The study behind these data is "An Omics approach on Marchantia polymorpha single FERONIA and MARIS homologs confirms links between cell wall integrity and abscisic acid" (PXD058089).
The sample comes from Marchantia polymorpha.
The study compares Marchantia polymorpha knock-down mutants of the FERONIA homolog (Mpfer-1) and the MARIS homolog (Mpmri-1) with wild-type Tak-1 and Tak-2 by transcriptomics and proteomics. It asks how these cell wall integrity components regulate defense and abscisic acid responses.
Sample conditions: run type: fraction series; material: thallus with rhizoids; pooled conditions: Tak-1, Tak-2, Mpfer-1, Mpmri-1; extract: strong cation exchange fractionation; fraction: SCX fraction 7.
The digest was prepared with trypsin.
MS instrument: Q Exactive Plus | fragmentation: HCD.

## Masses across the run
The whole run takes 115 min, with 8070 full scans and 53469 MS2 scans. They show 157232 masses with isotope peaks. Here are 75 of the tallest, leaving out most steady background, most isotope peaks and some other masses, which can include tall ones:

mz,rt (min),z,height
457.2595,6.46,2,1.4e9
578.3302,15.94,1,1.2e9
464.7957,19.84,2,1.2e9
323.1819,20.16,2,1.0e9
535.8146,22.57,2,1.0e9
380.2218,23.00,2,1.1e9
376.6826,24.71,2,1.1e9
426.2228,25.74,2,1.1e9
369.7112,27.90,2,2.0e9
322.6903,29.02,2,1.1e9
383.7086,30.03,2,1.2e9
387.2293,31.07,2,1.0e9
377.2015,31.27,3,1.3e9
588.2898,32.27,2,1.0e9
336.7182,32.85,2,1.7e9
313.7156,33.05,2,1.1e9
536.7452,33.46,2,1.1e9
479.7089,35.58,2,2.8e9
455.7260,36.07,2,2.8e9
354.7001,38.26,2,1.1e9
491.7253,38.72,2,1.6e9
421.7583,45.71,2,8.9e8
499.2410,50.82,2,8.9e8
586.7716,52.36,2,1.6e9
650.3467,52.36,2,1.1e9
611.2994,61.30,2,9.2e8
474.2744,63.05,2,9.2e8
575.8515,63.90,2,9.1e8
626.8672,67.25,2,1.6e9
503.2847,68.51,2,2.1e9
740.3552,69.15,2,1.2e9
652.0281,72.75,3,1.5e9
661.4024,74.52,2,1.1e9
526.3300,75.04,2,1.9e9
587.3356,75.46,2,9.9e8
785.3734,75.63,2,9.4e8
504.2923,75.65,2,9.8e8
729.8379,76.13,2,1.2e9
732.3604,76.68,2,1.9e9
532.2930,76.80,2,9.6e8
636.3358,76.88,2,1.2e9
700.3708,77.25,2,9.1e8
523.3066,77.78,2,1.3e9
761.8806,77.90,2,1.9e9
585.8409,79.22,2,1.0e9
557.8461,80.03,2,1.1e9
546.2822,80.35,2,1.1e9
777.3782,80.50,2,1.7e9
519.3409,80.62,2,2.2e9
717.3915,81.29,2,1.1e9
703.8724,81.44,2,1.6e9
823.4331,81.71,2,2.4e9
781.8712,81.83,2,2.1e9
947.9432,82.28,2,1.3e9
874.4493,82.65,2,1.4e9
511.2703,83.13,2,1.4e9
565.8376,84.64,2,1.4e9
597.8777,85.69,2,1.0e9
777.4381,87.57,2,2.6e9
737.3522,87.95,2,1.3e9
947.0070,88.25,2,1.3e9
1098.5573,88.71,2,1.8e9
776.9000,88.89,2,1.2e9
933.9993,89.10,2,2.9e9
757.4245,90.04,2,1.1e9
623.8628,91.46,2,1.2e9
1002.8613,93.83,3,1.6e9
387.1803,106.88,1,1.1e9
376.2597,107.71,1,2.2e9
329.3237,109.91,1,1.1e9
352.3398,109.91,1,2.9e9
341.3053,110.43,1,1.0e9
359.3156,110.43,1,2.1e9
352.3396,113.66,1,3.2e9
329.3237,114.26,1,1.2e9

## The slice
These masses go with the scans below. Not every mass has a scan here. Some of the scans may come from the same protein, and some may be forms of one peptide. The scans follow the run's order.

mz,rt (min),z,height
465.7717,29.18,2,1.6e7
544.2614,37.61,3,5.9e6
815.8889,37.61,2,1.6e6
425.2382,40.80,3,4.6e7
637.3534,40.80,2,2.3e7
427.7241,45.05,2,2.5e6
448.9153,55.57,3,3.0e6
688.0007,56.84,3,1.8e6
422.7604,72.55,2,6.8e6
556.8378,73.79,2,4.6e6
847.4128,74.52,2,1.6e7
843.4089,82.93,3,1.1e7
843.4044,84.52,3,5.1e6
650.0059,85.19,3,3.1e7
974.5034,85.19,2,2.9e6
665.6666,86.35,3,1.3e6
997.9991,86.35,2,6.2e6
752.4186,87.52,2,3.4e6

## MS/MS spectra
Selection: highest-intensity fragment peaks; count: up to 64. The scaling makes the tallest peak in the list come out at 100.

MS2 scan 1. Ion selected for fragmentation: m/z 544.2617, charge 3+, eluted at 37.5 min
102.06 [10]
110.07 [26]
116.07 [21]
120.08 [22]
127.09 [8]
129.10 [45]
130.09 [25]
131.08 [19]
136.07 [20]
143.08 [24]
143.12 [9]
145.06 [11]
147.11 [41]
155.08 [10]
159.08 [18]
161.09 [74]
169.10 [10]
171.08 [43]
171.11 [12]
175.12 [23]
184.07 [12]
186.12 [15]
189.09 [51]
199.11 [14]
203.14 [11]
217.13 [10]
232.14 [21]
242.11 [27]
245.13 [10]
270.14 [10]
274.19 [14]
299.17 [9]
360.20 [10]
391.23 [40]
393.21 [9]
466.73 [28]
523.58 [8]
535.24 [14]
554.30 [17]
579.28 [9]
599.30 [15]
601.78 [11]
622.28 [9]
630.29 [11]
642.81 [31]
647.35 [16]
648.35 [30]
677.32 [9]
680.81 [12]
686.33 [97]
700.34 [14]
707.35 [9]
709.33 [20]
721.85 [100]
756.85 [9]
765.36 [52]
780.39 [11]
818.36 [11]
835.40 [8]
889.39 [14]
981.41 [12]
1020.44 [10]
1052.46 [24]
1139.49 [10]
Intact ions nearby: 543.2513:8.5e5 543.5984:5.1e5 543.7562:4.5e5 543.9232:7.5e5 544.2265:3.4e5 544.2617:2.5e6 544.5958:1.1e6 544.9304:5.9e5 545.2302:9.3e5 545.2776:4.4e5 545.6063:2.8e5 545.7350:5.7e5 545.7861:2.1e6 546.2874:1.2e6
Peak labels: 147.11 y1 | 391.23 y3 | 554.30 y4 | 780.39 y6 | 599.30 y10²⁺ | 642.81 y11²⁺ | 686.33 y12²⁺ | 721.85 y13²⁺ | 765.36 y14²⁺ | 189.09 b2 | 129.10 y1-H2O | 130.09 y1-NH3 | 677.32 y12-H2O²⁺ | 756.85 y14-NH3²⁺ | 171.08 b2-H2O | 242.11 b3-H2O | 161.09 a2 | 131.08 internal SA-CO | 159.08 internal SA | 217.13 internal PF-CO | 245.13 internal PF | 102.06 imm E | 120.08 imm F | 136.07 imm Y
Suggested sequence: TSASSSSSRPEYPFK
Conf.: almost certain, 99%

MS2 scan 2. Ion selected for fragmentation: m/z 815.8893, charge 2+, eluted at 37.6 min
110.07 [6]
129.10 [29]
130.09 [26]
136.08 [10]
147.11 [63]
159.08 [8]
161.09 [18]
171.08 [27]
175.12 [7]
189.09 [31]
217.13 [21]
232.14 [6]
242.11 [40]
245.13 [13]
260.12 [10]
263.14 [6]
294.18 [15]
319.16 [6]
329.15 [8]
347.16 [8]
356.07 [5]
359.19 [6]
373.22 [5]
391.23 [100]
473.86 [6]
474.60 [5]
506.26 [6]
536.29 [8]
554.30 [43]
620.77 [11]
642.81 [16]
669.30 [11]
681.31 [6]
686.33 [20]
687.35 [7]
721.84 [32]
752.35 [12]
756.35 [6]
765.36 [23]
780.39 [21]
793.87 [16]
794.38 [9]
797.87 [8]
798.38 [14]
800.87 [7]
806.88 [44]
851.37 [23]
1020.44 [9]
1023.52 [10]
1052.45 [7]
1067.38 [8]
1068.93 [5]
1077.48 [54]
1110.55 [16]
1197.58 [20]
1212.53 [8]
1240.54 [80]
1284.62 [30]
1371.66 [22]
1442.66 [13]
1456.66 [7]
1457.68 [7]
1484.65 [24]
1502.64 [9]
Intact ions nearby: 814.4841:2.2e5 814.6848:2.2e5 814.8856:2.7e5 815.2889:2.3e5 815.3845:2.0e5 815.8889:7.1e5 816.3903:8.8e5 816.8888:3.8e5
The same neutral mass as scan 1, in a different charge state and at about the same time. Recurring here: that scan's y1, y3, y4, y6, y11²⁺, y12²⁺, y13²⁺ and y14²⁺.
Peak labels: 147.11 y1 | 294.18 y2 | 391.23 y3 | 554.30 y4 | 780.39 y6 | 1023.52 y8 | 1110.55 y9 | 1197.58 y10 | 1284.62 y11 | 642.81 y11²⁺ | 1371.66 y12 | 686.33 y12²⁺ | 721.84 y13²⁺ | 765.36 y14²⁺ | 189.09 b2 | 260.12 b3 | 347.16 b4 | 1077.48 b11 | 1240.54 b12 | 620.77 b12²⁺ | 669.30 b13²⁺ | 1484.65 b14 | 129.10 y1-H2O | 130.09 y1-NH3 | 373.22 y3-H2O | 756.35 y14-H2O²⁺ | 171.08 b2-H2O | 242.11 b3-H2O | 329.15 b4-H2O | 161.09 a2 | 319.16 a4 | 1456.66 a14 | 806.88 parent-H2O²⁺ | 159.08 internal SA | 217.13 internal PF-CO | 245.13 internal PF | 136.08 imm Y
Suggested sequence: TSASSSSSRPEYPFK
Conf.: almost certain, 99%

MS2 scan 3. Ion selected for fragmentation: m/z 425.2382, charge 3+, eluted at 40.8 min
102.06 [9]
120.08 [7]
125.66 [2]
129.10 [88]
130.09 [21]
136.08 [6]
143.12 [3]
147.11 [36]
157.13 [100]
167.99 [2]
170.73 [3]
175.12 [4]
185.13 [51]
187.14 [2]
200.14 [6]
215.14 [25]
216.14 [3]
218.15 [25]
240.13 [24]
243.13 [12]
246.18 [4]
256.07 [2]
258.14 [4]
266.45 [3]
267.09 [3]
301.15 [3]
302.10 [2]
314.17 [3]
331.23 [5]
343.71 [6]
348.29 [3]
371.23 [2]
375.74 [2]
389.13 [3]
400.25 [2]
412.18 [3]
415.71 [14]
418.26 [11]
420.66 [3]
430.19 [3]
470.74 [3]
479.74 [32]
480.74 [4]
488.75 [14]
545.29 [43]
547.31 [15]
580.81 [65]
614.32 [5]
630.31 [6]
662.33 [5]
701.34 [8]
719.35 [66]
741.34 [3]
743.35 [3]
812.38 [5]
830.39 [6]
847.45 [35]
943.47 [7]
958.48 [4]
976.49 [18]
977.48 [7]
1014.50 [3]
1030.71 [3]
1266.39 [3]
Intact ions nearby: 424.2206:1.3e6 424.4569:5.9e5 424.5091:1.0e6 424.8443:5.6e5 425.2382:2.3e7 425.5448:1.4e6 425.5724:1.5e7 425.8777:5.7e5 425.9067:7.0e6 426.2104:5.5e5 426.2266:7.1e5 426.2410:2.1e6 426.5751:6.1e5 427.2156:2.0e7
Peak labels: 147.11 y1 | 218.15 y2 | 331.23 y3 | 418.26 y4 | 547.31 y5 | 662.33 y6 | 719.35 y7 | 847.45 y8 | 976.49 y9 | 488.75 y9²⁺ | 545.29 y10²⁺ | 580.81 y11²⁺ | 185.13 b2 | 943.47 b9 | 129.10 y1-H2O | 130.09 y1-NH3 | 200.14 y2-H2O | 701.34 y7-H2O | 415.71 y8-NH3²⁺ | 958.48 y9-H2O | 479.74 y9-H2O²⁺ | 157.13 a2 | 215.14 internal LE-CO | 240.13 internal EK-H2O | 243.13 internal LE | 258.14 internal EK | 301.15 internal KGD | 302.10 internal GDE | 314.17 internal ALE | 371.23 internal LEK | 389.13 internal GDES | 430.19 internal EKGD | 102.06 imm E
Suggested sequence: LALEKGDESLAK
Conf.: almost certain, 99%

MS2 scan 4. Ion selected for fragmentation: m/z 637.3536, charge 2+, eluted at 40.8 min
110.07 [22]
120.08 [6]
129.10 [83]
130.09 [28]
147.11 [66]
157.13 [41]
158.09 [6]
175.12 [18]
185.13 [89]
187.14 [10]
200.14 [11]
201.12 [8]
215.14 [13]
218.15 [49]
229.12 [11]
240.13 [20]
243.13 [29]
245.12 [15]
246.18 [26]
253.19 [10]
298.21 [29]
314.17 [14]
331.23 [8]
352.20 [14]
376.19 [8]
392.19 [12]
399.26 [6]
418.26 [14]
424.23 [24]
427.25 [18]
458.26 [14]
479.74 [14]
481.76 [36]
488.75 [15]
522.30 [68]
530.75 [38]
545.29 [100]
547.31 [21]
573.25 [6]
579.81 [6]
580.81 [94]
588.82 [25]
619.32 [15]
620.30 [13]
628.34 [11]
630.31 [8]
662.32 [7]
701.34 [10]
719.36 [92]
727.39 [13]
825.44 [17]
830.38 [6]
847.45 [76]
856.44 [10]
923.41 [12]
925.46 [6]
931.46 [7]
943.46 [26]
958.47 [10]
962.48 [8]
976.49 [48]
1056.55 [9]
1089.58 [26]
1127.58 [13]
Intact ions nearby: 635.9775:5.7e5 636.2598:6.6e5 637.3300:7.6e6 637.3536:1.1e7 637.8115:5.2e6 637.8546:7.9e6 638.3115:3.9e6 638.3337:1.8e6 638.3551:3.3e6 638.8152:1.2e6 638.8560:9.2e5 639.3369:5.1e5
The same neutral mass as scan 3, in a different charge state and at about the same time. Shared peaks include that scan's y4, y5, y7, y8, y9, y9²⁺, y10²⁺ and y11²⁺.
Peak labels: 147.11 y1 | 218.15 y2 | 331.23 y3 | 418.26 y4 | 547.31 y5 | 719.36 y7 | 847.45 y8 | 424.23 y8²⁺ | 976.49 y9 | 488.75 y9²⁺ | 1089.58 y10 | 545.29 y10²⁺ | 580.81 y11²⁺ | 185.13 b2 | 298.21 b3 | 427.25 b4 | 727.39 b7 | 856.44 b8 | 943.46 b9 | 1056.55 b10 | 1127.58 b11 | 129.10 y1-H2O | 130.09 y1-NH3 | 200.14 y2-H2O | 201.12 y2-NH3 | 701.34 y7-H2O | 958.47 y9-H2O | 479.74 y9-H2O²⁺ | 925.46 b9-H2O | 157.13 a2 | 399.26 a4 | 628.34 parent-H2O²⁺ | 215.14 internal LE-CO | 243.13 internal LE | 314.17 internal ALE
Suggested sequence: LALEKGDESLAK
Conf.: almost certain, 99%

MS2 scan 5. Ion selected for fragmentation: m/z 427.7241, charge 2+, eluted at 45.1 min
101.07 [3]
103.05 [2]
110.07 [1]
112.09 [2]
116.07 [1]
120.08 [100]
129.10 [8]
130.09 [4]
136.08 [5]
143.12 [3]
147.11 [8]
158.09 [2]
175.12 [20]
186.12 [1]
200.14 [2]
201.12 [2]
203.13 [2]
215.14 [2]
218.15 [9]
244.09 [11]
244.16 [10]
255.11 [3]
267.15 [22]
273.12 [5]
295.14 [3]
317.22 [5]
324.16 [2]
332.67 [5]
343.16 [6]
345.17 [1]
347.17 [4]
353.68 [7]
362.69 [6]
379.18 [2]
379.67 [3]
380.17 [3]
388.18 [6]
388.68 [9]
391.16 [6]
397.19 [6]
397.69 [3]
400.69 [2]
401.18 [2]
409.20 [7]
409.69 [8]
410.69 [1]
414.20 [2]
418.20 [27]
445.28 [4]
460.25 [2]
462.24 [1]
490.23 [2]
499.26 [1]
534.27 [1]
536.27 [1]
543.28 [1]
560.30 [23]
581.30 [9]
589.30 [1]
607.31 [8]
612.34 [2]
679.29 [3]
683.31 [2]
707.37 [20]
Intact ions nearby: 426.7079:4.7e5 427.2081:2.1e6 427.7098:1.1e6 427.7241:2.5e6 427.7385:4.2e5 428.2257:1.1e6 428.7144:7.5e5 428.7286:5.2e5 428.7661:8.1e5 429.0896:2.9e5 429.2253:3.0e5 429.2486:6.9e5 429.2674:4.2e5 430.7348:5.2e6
Peak labels: 147.11 y1 | 218.15 y2 | 317.22 y3 | 445.28 y4 | 560.30 y5 | 707.37 y6 | 295.14 b2 | 129.10 y1-H2O | 130.09 y1-NH3 | 200.14 y2-H2O | 201.12 y2-NH3 | 543.28 y5-NH3 | 267.15 a2 | 244.09 internal DQ | 343.16 internal DQV | 391.16 internal FDQ | 414.20 internal DQVA | 490.23 internal FDQV | 101.07 imm Q | 120.08 imm F
Suggested sequence: FFDQVAK
Conf.: almost certain, 99%

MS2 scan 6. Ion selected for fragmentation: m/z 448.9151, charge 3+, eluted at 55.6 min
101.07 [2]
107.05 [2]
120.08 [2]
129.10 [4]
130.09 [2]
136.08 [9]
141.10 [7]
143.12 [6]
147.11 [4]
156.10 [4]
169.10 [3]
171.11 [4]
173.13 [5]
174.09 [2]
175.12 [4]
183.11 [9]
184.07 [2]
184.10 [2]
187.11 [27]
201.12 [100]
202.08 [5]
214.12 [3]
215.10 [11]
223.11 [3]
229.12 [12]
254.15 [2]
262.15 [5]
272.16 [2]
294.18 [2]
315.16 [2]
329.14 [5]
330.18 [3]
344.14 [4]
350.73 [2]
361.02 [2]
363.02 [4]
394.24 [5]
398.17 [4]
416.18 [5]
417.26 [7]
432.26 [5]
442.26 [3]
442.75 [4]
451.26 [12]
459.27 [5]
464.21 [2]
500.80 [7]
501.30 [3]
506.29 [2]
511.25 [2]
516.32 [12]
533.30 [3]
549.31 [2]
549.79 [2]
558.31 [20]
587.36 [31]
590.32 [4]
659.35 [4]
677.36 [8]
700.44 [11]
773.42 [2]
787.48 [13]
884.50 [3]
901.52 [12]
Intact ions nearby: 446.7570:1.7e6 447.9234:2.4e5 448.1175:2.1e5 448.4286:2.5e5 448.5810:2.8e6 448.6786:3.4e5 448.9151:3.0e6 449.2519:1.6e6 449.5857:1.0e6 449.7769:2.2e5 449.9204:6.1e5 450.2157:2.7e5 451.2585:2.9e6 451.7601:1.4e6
Peak labels: 147.11 y1 | 417.26 y3 | 516.32 y4 | 587.36 y5 | 294.18 y5²⁺ | 700.44 y6 | 350.73 y6²⁺ | 787.48 y7 | 394.24 y7²⁺ | 901.52 y8 | 451.26 y8²⁺ | 500.80 y9²⁺ | 558.31 y10²⁺ | 229.12 b2 | 344.14 b3 | 129.10 y1-H2O | 130.09 y1-NH3 | 884.50 y8-NH3 | 442.26 y8-H2O²⁺ | 442.75 y8-NH3²⁺ | 549.31 y10-H2O²⁺ | 549.79 y10-NH3²⁺ | 201.12 a2 | 143.12 internal AV-CO | 171.11 internal AV | 174.09 internal NS-CO | 184.07 internal NS-H2O | 187.11 internal DV-CO | 202.08 internal NS | 214.12 internal VN | 215.10 internal DV | 254.15 internal SLA-H2O | 272.16 internal SLA | 315.16 internal NSL | 329.14 internal DVN | 416.18 internal DVNS
Suggested sequence: DLDVNSLAVNRK at M+1
Conf.: almost certain, 99%

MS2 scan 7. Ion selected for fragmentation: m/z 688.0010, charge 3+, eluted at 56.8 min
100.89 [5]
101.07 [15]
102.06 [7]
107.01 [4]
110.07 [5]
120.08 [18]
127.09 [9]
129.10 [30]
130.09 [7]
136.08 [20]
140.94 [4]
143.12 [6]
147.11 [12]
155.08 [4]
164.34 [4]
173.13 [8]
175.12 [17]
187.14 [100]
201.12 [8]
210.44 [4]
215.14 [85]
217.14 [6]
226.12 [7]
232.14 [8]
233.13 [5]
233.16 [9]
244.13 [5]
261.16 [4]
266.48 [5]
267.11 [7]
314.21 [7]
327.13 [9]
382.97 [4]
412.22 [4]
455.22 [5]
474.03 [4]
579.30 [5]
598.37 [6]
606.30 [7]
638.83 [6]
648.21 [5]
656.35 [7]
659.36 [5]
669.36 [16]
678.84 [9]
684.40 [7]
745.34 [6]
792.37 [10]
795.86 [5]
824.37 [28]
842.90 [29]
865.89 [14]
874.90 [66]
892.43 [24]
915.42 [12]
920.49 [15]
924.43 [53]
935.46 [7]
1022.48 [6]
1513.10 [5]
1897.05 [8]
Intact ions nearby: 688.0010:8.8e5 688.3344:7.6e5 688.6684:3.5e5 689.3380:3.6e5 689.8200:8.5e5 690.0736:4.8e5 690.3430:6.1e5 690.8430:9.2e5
Peak labels: 175.12 y1 | 232.14 y2 | 606.30 y5 | 935.46 y8 | 1022.48 y9 | 745.34 y13²⁺ | 795.86 y14²⁺ | 824.37 y15²⁺ | 874.90 y16²⁺ | 924.43 y17²⁺ | 215.14 b2 | 314.21 b3 | 792.37 y15-CH4SO²⁺ | 842.90 y16-CH4SO²⁺ | 865.89 y16-H2O²⁺ | 892.43 y17-CH4SO²⁺ | 915.42 y17-H2O²⁺ | 187.14 a2 | 173.13 internal VT-CO | 201.12 internal VT | 101.07 imm Q | 102.06 imm E | 110.07 imm H
Suggested sequence: TLVTGTSQDHSSELM(ox)NLGR
Conf.: almost certain, 99%

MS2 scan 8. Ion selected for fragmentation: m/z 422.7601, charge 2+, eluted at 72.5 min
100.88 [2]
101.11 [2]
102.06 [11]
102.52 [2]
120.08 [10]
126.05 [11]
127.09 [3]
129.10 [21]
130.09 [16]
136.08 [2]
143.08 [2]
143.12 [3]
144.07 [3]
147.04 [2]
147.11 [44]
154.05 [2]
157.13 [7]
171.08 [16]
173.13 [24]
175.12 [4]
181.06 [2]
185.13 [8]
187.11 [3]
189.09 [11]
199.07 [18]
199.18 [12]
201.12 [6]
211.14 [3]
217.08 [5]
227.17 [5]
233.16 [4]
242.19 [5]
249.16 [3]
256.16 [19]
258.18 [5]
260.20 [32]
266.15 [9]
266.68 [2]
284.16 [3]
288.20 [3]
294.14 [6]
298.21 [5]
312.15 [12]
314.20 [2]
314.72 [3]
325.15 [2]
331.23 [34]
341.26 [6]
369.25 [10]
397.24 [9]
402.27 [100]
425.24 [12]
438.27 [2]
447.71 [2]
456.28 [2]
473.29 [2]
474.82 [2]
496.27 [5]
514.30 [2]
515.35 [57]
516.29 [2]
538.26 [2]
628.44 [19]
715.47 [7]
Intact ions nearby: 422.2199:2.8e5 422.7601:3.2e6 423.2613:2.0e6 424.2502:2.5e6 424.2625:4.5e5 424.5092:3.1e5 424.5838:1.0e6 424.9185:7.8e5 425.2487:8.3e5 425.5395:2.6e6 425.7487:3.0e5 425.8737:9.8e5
Peak labels: 147.11 y1 | 260.20 y2 | 331.23 y3 | 402.27 y4 | 515.35 y5 | 258.18 y5²⁺ | 628.44 y6 | 314.72 y6²⁺ | 715.47 y7 | 217.08 b2 | 129.10 y1-H2O | 130.09 y1-NH3 | 242.19 y2-H2O | 314.20 y3-NH3 | 199.07 b2-H2O | 312.15 b3-H2O | 425.24 b4-H2O | 496.27 b5-H2O | 102.06 a1 | 189.09 a2 | 143.08 internal AA | 157.13 internal LA-CO | 173.13 internal SL-CO | 185.13 internal LA | 199.18 internal LL-CO | 201.12 internal SL | 227.17 internal LL | 256.16 internal LAA | 298.21 internal LLA | 369.25 internal LLAA | 101.11 imm K
Suggested sequence: ESLLAALK
Conf.: almost certain, 99%

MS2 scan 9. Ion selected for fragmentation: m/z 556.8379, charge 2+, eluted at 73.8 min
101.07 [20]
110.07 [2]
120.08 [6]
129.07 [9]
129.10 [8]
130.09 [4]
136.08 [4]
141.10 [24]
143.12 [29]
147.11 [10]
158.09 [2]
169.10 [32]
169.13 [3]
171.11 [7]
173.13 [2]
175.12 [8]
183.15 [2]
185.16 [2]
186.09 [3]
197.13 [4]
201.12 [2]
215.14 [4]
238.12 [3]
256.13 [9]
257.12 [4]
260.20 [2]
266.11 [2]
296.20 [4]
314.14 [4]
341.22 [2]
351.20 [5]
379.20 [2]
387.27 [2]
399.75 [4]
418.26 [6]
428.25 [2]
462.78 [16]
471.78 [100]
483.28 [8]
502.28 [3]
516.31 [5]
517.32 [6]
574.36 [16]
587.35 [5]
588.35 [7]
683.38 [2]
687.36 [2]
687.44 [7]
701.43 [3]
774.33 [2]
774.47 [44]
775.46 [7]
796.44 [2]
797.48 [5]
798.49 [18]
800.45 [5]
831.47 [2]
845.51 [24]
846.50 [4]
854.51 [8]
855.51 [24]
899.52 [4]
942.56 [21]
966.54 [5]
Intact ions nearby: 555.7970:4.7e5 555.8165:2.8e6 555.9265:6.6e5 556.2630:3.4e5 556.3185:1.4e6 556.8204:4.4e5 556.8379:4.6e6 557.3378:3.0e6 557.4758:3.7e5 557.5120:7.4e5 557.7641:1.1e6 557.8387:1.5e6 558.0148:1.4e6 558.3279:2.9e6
Peak labels: 147.11 y1 | 260.20 y2 | 418.26 y4 | 574.36 y6 | 687.44 y7 | 774.47 y8 | 845.51 y9 | 942.56 y10 | 471.78 y10²⁺ | 171.11 b2 | 129.10 y1-H2O | 130.09 y1-NH3 | 462.78 y10-H2O²⁺ | 143.12 a2 | 141.10 internal PA-CO | 169.10 internal PA | 173.13 internal SL-CO | 201.12 internal SL | 238.12 internal PAS-H2O | 256.13 internal PAS
Suggested sequence: GIPASLGVSALK
Conf.: almost certain, 99%
Probable second peptide in the scan: GAQGPLAELVR, 2+, precursor 555.82. Ions: 129.07 b2 | 175.12 y1 | 257.12 b3 | 314.14 b4 | 387.27 y3 | 516.31 y4 | 587.35 y5 | 797.48 y7 | 854.51 y8

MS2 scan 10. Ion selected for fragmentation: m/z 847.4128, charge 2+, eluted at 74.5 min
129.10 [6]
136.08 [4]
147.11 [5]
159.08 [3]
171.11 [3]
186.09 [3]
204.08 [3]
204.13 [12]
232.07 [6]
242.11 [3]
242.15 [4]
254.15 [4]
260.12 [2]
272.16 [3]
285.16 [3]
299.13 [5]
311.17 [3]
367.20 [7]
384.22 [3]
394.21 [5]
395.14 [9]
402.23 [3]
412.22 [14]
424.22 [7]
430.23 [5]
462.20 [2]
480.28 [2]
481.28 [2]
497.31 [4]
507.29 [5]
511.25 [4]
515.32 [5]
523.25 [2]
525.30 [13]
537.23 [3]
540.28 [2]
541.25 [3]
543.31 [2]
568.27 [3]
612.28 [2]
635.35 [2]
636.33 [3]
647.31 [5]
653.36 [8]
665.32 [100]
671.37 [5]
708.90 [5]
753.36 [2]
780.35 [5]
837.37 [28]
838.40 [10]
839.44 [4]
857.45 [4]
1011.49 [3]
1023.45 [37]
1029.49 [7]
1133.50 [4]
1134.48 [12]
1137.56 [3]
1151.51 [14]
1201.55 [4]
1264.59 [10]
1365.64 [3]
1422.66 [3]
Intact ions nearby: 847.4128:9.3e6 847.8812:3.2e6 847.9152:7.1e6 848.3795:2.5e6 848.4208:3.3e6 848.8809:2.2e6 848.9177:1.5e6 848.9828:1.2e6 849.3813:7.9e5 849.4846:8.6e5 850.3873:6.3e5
Peak labels: 147.11 y1 | 204.13 y2 | 367.20 y3 | 424.22 y4 | 511.25 y5 | 568.27 y6 | 665.32 y7 | 780.35 y8 | 837.37 y9 | 1023.45 y10 | 1151.51 y11 | 1264.59 y12 | 1365.64 y13 | 1422.66 y14 | 171.11 b2 | 272.16 b3 | 430.23 b5 | 543.31 b6 | 671.37 b7 | 857.45 b8 | 1029.49 b10 | 129.10 y1-H2O | 647.31 y7-H2O | 1133.50 y11-H2O | 1134.48 y11-NH3 | 753.36 y15-H2O²⁺ | 254.15 b3-H2O | 311.17 b4-H2O | 412.22 b5-H2O | 525.30 b6-H2O | 653.36 b7-H2O | 839.44 b8-H2O | 1011.49 b10-H2O | 402.23 a5 | 515.32 a6 | 159.08 internal GT | 242.11 internal PGS | 242.15 internal LQ | 260.12 internal TGT | 299.13 internal PGSG | 462.20 internal PGSGY | 136.08 imm Y
Suggested sequence: LGTGTLQWGDPGSGYGK
Conf.: almost certain, 99%

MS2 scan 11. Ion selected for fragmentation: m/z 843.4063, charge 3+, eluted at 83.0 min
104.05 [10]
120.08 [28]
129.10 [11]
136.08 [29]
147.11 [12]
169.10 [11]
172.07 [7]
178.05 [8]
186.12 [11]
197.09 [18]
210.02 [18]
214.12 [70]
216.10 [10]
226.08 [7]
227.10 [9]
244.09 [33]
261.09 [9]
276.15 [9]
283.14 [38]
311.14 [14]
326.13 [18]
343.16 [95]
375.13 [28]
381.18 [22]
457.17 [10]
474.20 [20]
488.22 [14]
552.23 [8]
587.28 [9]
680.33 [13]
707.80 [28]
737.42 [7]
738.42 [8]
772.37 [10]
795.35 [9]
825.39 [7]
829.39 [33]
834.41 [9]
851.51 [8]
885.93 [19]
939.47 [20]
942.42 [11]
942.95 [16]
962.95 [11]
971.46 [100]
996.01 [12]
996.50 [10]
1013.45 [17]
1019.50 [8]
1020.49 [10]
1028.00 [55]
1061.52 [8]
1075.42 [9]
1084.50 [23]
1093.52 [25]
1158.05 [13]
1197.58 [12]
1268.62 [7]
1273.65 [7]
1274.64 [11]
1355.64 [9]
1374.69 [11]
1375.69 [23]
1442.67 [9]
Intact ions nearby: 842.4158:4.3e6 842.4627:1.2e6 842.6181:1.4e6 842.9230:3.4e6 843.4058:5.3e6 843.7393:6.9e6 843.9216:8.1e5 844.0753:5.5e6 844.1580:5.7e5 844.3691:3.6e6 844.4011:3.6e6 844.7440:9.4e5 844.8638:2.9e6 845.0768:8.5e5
Peak labels: 147.11 y1 | 276.15 y2 | 552.23 y4 | 680.33 y5 | 795.35 y6 | 942.42 y7 | 1084.50 y9 | 1197.58 y10 | 1268.62 y11 | 1355.64 y12 | 1442.67 y13 | 772.37 y14²⁺ | 829.39 y15²⁺ | 885.93 y16²⁺ | 942.95 y17²⁺ | 971.46 y18²⁺ | 1028.00 y19²⁺ | 1093.52 y20²⁺ | 1158.05 y21²⁺ | 214.12 b2 | 343.16 b3 | 474.20 b4 | 587.28 b5 | 129.10 y1-H2O | 939.47 y18-CH4SO²⁺ | 962.95 y18-NH3²⁺ | 1019.50 y19-NH3²⁺ | 1061.52 y20-CH4SO²⁺ | 197.09 b2-NH3 | 326.13 b3-NH3 | 457.17 b4-NH3 | 186.12 a2 | 172.07 internal GN | 216.10 internal NT | 226.08 internal NE-H2O | 244.09 internal NE | 261.09 internal EM | 375.13 internal NEM | 488.22 internal NEML | 104.05 imm M | 120.08 imm F
Suggested sequence: VNEMLGNINTSSALAAFDKM(ox)EEK
Conf.: almost certain, 99%

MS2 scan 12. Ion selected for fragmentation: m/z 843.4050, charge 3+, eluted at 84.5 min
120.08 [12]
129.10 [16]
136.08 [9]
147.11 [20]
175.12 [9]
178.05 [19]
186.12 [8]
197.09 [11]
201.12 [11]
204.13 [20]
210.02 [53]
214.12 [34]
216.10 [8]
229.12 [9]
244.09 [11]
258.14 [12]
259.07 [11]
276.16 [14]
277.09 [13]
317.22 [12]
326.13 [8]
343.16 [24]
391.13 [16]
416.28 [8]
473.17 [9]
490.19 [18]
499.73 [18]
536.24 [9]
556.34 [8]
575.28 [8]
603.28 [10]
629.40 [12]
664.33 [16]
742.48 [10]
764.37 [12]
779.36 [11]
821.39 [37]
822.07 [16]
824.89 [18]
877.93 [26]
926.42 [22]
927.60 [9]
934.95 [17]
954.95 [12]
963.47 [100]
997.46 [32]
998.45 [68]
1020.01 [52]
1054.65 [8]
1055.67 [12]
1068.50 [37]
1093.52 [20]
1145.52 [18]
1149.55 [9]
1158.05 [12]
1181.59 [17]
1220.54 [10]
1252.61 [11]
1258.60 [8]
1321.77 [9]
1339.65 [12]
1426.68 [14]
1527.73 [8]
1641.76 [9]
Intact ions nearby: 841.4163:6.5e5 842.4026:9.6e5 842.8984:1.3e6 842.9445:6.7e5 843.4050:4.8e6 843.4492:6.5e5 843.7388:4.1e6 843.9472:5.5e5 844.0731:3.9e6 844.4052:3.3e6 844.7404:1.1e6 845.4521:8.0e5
The same precursor as scan 11, but 2 min later. A modification may sit on another residue here, which would move the fragments between the two sites. Shared peaks include that scan's b2, b3, y1, y2, y20²⁺ and y21²⁺.
Peak labels: 147.11 y1 | 276.16 y2 | 536.24 y4 | 664.33 y5 | 779.36 y6 | 926.42 y7 | 997.46 y8 | 1068.50 y9 | 1181.59 y10 | 1252.61 y11 | 1339.65 y12 | 1426.68 y13 | 1527.73 y14 | 764.37 y14²⁺ | 1641.76 y15 | 821.39 y15²⁺ | 877.93 y16²⁺ | 934.95 y17²⁺ | 963.47 y18²⁺ | 1020.01 y19²⁺ | 1093.52 y20²⁺ | 1158.05 y21²⁺ | 214.12 b2 | 343.16 b3 | 490.19 b4 | 603.28 b5 | 129.10 y1-H2O | 258.14 y2-H2O | 954.95 y18-NH3²⁺ | 197.09 b2-NH3 | 326.13 b3-NH3 | 473.17 b4-NH3 | 186.12 a2 | 575.28 a5 | 822.07 parent-CH4SO³⁺ | 216.10 internal NT | 244.09 internal NE | 259.07 internal EM(ox)-H2O | 277.09 internal EM(ox) | 391.13 internal NEM(ox) | 120.08 imm F
Suggested sequence: VNEM(ox)LGNINTSSALAAFDKMEEK
Conf.: almost certain, 99%

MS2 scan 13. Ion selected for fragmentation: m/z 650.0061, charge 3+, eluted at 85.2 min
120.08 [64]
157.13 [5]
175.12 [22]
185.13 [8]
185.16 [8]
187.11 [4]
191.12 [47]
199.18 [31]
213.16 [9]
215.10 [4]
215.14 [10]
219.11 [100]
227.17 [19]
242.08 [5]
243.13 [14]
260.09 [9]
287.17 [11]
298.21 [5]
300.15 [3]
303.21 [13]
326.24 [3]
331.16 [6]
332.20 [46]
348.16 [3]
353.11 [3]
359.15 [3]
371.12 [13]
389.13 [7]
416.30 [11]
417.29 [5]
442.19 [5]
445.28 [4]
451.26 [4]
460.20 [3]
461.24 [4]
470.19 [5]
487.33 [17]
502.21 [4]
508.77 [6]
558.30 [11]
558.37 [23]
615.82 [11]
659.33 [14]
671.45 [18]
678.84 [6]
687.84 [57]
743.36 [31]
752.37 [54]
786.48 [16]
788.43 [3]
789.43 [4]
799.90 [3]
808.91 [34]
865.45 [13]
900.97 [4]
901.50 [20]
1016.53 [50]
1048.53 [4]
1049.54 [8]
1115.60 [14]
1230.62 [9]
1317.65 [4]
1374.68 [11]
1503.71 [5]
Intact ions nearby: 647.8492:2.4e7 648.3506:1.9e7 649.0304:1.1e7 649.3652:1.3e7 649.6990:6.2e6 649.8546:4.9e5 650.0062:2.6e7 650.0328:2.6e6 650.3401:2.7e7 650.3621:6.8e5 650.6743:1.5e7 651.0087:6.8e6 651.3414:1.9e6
Peak labels: 175.12 y1 | 303.21 y2 | 416.30 y3 | 487.33 y4 | 558.37 y5 | 671.45 y6 | 786.48 y7 | 901.50 y8 | 451.26 y8²⁺ | 1016.53 y9 | 508.77 y9²⁺ | 1115.60 y10 | 558.30 y10²⁺ | 1230.62 y11 | 615.82 y11²⁺ | 659.33 y12²⁺ | 1374.68 y13 | 687.84 y13²⁺ | 1503.71 y14 | 752.37 y14²⁺ | 808.91 y15²⁺ | 865.45 y16²⁺ | 900.97 y17²⁺ | 219.11 b2 | 332.20 b3 | 445.28 b4 | 678.84 y13-H2O²⁺ | 743.36 y14-H2O²⁺ | 799.90 y15-H2O²⁺ | 191.12 a2 | 417.29 a4 | 157.13 internal AL-CO | 185.13 internal AL | 187.11 internal DV-CO | 199.18 internal LL-CO | 215.10 internal DV | 215.14 internal LE-CO | 227.17 internal LL | 242.08 internal GSD-H2O | 243.13 internal LE | 260.09 internal GSD | 298.21 internal ALL | 300.15 internal LEG | 359.15 internal GSDV | 389.13 internal EGSD | 120.08 imm F
Suggested sequence: FALLEGSDVDDDLAALKR
Conf.: almost certain, 99%

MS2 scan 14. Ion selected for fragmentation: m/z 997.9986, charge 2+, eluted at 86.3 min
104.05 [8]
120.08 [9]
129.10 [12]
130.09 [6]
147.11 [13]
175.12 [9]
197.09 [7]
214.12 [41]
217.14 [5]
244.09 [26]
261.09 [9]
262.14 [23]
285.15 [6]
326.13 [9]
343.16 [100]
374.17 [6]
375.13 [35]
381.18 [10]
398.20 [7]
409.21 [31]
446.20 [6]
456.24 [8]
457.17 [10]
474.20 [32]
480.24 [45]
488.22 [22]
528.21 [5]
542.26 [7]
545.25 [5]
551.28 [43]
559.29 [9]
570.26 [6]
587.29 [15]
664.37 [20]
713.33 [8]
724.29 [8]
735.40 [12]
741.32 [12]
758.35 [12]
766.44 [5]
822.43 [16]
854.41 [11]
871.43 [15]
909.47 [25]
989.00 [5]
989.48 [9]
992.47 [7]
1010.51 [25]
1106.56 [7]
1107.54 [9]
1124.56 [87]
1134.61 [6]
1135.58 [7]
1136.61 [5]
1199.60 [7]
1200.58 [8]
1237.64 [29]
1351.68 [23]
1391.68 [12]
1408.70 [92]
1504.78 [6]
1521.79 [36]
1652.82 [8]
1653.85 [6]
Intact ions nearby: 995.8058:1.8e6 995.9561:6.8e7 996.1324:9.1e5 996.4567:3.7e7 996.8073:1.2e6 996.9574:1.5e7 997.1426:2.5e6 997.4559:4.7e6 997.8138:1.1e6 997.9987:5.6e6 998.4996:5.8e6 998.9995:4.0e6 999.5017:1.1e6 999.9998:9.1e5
Compared with scan 12, the neutral mass is about 533.21 Da lighter. Recurring here: that scan's b2, b3 and y1.
Peak labels: 147.11 y1 | 262.14 y2 | 409.21 y3 | 480.24 y4 | 551.28 y5 | 664.37 y6 | 735.40 y7 | 822.43 y8 | 909.47 y9 | 1010.51 y10 | 1124.56 y11 | 1237.64 y12 | 1351.68 y13 | 1408.70 y14 | 1521.79 y15 | 1652.82 y16 | 214.12 b2 | 343.16 b3 | 474.20 b4 | 587.29 b5 | 758.35 b7 | 871.43 b8 | 129.10 y1-H2O | 130.09 y1-NH3 | 1107.54 y11-NH3 | 1391.68 y14-NH3 | 197.09 b2-NH3 | 326.13 b3-NH3 | 457.17 b4-NH3 | 570.26 b5-NH3 | 741.32 b7-NH3 | 854.41 b8-NH3 | 446.20 a4 | 559.29 a5 | 989.48 parent-NH3²⁺ | 244.09 internal NE | 261.09 internal EM | 285.15 internal LGN | 374.17 internal EML | 375.13 internal NEM | 488.22 internal NEML | 104.05 imm M | 120.08 imm F
Suggested sequence: VNEMLGNINTSSALAAFDK
Conf.: almost certain, 99%

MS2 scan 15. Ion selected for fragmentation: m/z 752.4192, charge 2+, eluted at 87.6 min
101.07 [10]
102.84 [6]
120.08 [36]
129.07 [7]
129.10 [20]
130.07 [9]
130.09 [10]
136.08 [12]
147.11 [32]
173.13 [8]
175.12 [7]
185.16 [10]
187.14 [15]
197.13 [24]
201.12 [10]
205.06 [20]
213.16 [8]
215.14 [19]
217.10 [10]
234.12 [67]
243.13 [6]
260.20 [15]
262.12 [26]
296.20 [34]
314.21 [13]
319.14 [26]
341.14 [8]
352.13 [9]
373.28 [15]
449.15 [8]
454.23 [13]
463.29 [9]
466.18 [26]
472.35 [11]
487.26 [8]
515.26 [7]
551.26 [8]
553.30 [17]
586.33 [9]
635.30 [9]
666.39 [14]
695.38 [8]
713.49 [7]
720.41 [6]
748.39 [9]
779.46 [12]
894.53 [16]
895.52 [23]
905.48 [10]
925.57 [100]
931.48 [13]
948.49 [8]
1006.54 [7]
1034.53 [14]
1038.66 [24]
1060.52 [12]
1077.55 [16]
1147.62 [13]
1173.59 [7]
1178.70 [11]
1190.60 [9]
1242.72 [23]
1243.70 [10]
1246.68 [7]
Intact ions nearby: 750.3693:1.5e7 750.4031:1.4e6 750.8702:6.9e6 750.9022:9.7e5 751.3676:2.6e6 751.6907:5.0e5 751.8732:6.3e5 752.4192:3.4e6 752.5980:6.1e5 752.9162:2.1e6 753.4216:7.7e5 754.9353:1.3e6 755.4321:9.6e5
Peak labels: 147.11 y1 | 260.20 y2 | 373.28 y3 | 472.35 y4 | 713.49 y6 | 925.57 y8 | 463.29 y8²⁺ | 1038.66 y9 | 1242.72 y11 | 262.12 b2 | 319.14 b3 | 466.18 b4 | 129.10 y1-H2O | 130.09 y1-NH3 | 449.15 b4-NH3 | 515.26 b5-CH4SO | 234.12 a2 | 185.16 internal IV-CO | 205.06 internal GM(ox) | 213.16 internal IV | 341.14 internal PDQ | 352.13 internal FGM(ox) | 454.23 internal LPDQ | 553.30 internal PDQIV | 666.39 internal PDQIVL | 101.07 imm Q | 120.08 imm F
Suggested sequence: NFGM(ox)LPDQIVLLK
Conf.: almost certain, 99%

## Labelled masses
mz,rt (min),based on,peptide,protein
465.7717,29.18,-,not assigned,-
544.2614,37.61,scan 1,TSASSSSSRPEYPFK,"Membrane-associated 30 kDa protein, chloroplastic (A0AAF6BKH2)"
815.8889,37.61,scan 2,TSASSSSSRPEYPFK,"Membrane-associated 30 kDa protein, chloroplastic (A0AAF6BKH2)"
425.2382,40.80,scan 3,LALEKGDESLAK,"Membrane-associated 30 kDa protein, chloroplastic (A0AAF6BKH2)"
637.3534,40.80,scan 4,LALEKGDESLAK,"Membrane-associated 30 kDa protein, chloroplastic (A0AAF6BKH2)"
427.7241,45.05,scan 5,FFDQVAK,UTP-monosaccharide-1-phosphate uridylyltransferase (A0A176WJ05)
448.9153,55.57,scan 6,DLDVNSLAVNRK at M+1,UTP-monosaccharide-1-phosphate uridylyltransferase (A0A176WJ05)
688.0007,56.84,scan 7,TLVTGTSQDHSSELM(ox)NLGR,NADP-dependent oxidoreductase domain-containing protein (A0A176VMD5)
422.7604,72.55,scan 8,ESLLAALK,NADP-dependent oxidoreductase domain-containing protein (A0A176VMD5)
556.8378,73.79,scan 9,GIPASLGVSALK,UTP-monosaccharide-1-phosphate uridylyltransferase (A0A176WJ05)
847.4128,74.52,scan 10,LGTGTLQWGDPGSGYGK,NADP-dependent oxidoreductase domain-containing protein (A0A176VMD5)
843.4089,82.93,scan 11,VNEMLGNINTSSALAAFDKM(ox)EEK,"Membrane-associated 30 kDa protein, chloroplastic (A0AAF6BKH2)"
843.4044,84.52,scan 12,VNEM(ox)LGNINTSSALAAFDKMEEK,"Membrane-associated 30 kDa protein, chloroplastic (A0AAF6BKH2)"
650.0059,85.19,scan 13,FALLEGSDVDDDLAALKR,"Membrane-associated 30 kDa protein, chloroplastic (A0AAF6BKH2)"
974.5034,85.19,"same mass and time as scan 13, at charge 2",FALLEGSDVDDDLAALKR,"Membrane-associated 30 kDa protein, chloroplastic (A0AAF6BKH2)"
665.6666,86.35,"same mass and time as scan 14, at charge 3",VNEMLGNINTSSALAAFDK,"Membrane-associated 30 kDa protein, chloroplastic (A0AAF6BKH2)"
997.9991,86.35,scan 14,VNEMLGNINTSSALAAFDK,"Membrane-associated 30 kDa protein, chloroplastic (A0AAF6BKH2)"
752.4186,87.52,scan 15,NFGM(ox)LPDQIVLLK,UTP-monosaccharide-1-phosphate uridylyltransferase (A0A176WJ05)

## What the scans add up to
- Scans 1, 2, 3, 4, 11, 12, 13 and 14: 5 peptides of Membrane-associated 30 kDa protein, chloroplastic (Mp_5g20680, A0AAF6BKH2). These scans cover residues 177-188, 252-274, 297-314 and 332-346 of its 364 residues.
- Scans 5, 6, 9 and 15: 4 peptides of UTP-monosaccharide-1-phosphate uridylyltransferase (AXG93_1913s1990, A0A176WJ05). These scans cover residues 59-65, 210-222 and 290-313 of its 617 residues.
- Scans 7, 8 and 10: 3 peptides of NADP-dependent oxidoreductase domain-containing protein (AXG93_3661s1300, A0A176VMD5). These scans cover residues 50-68, 76-92 and 180-187 of its 383 residues.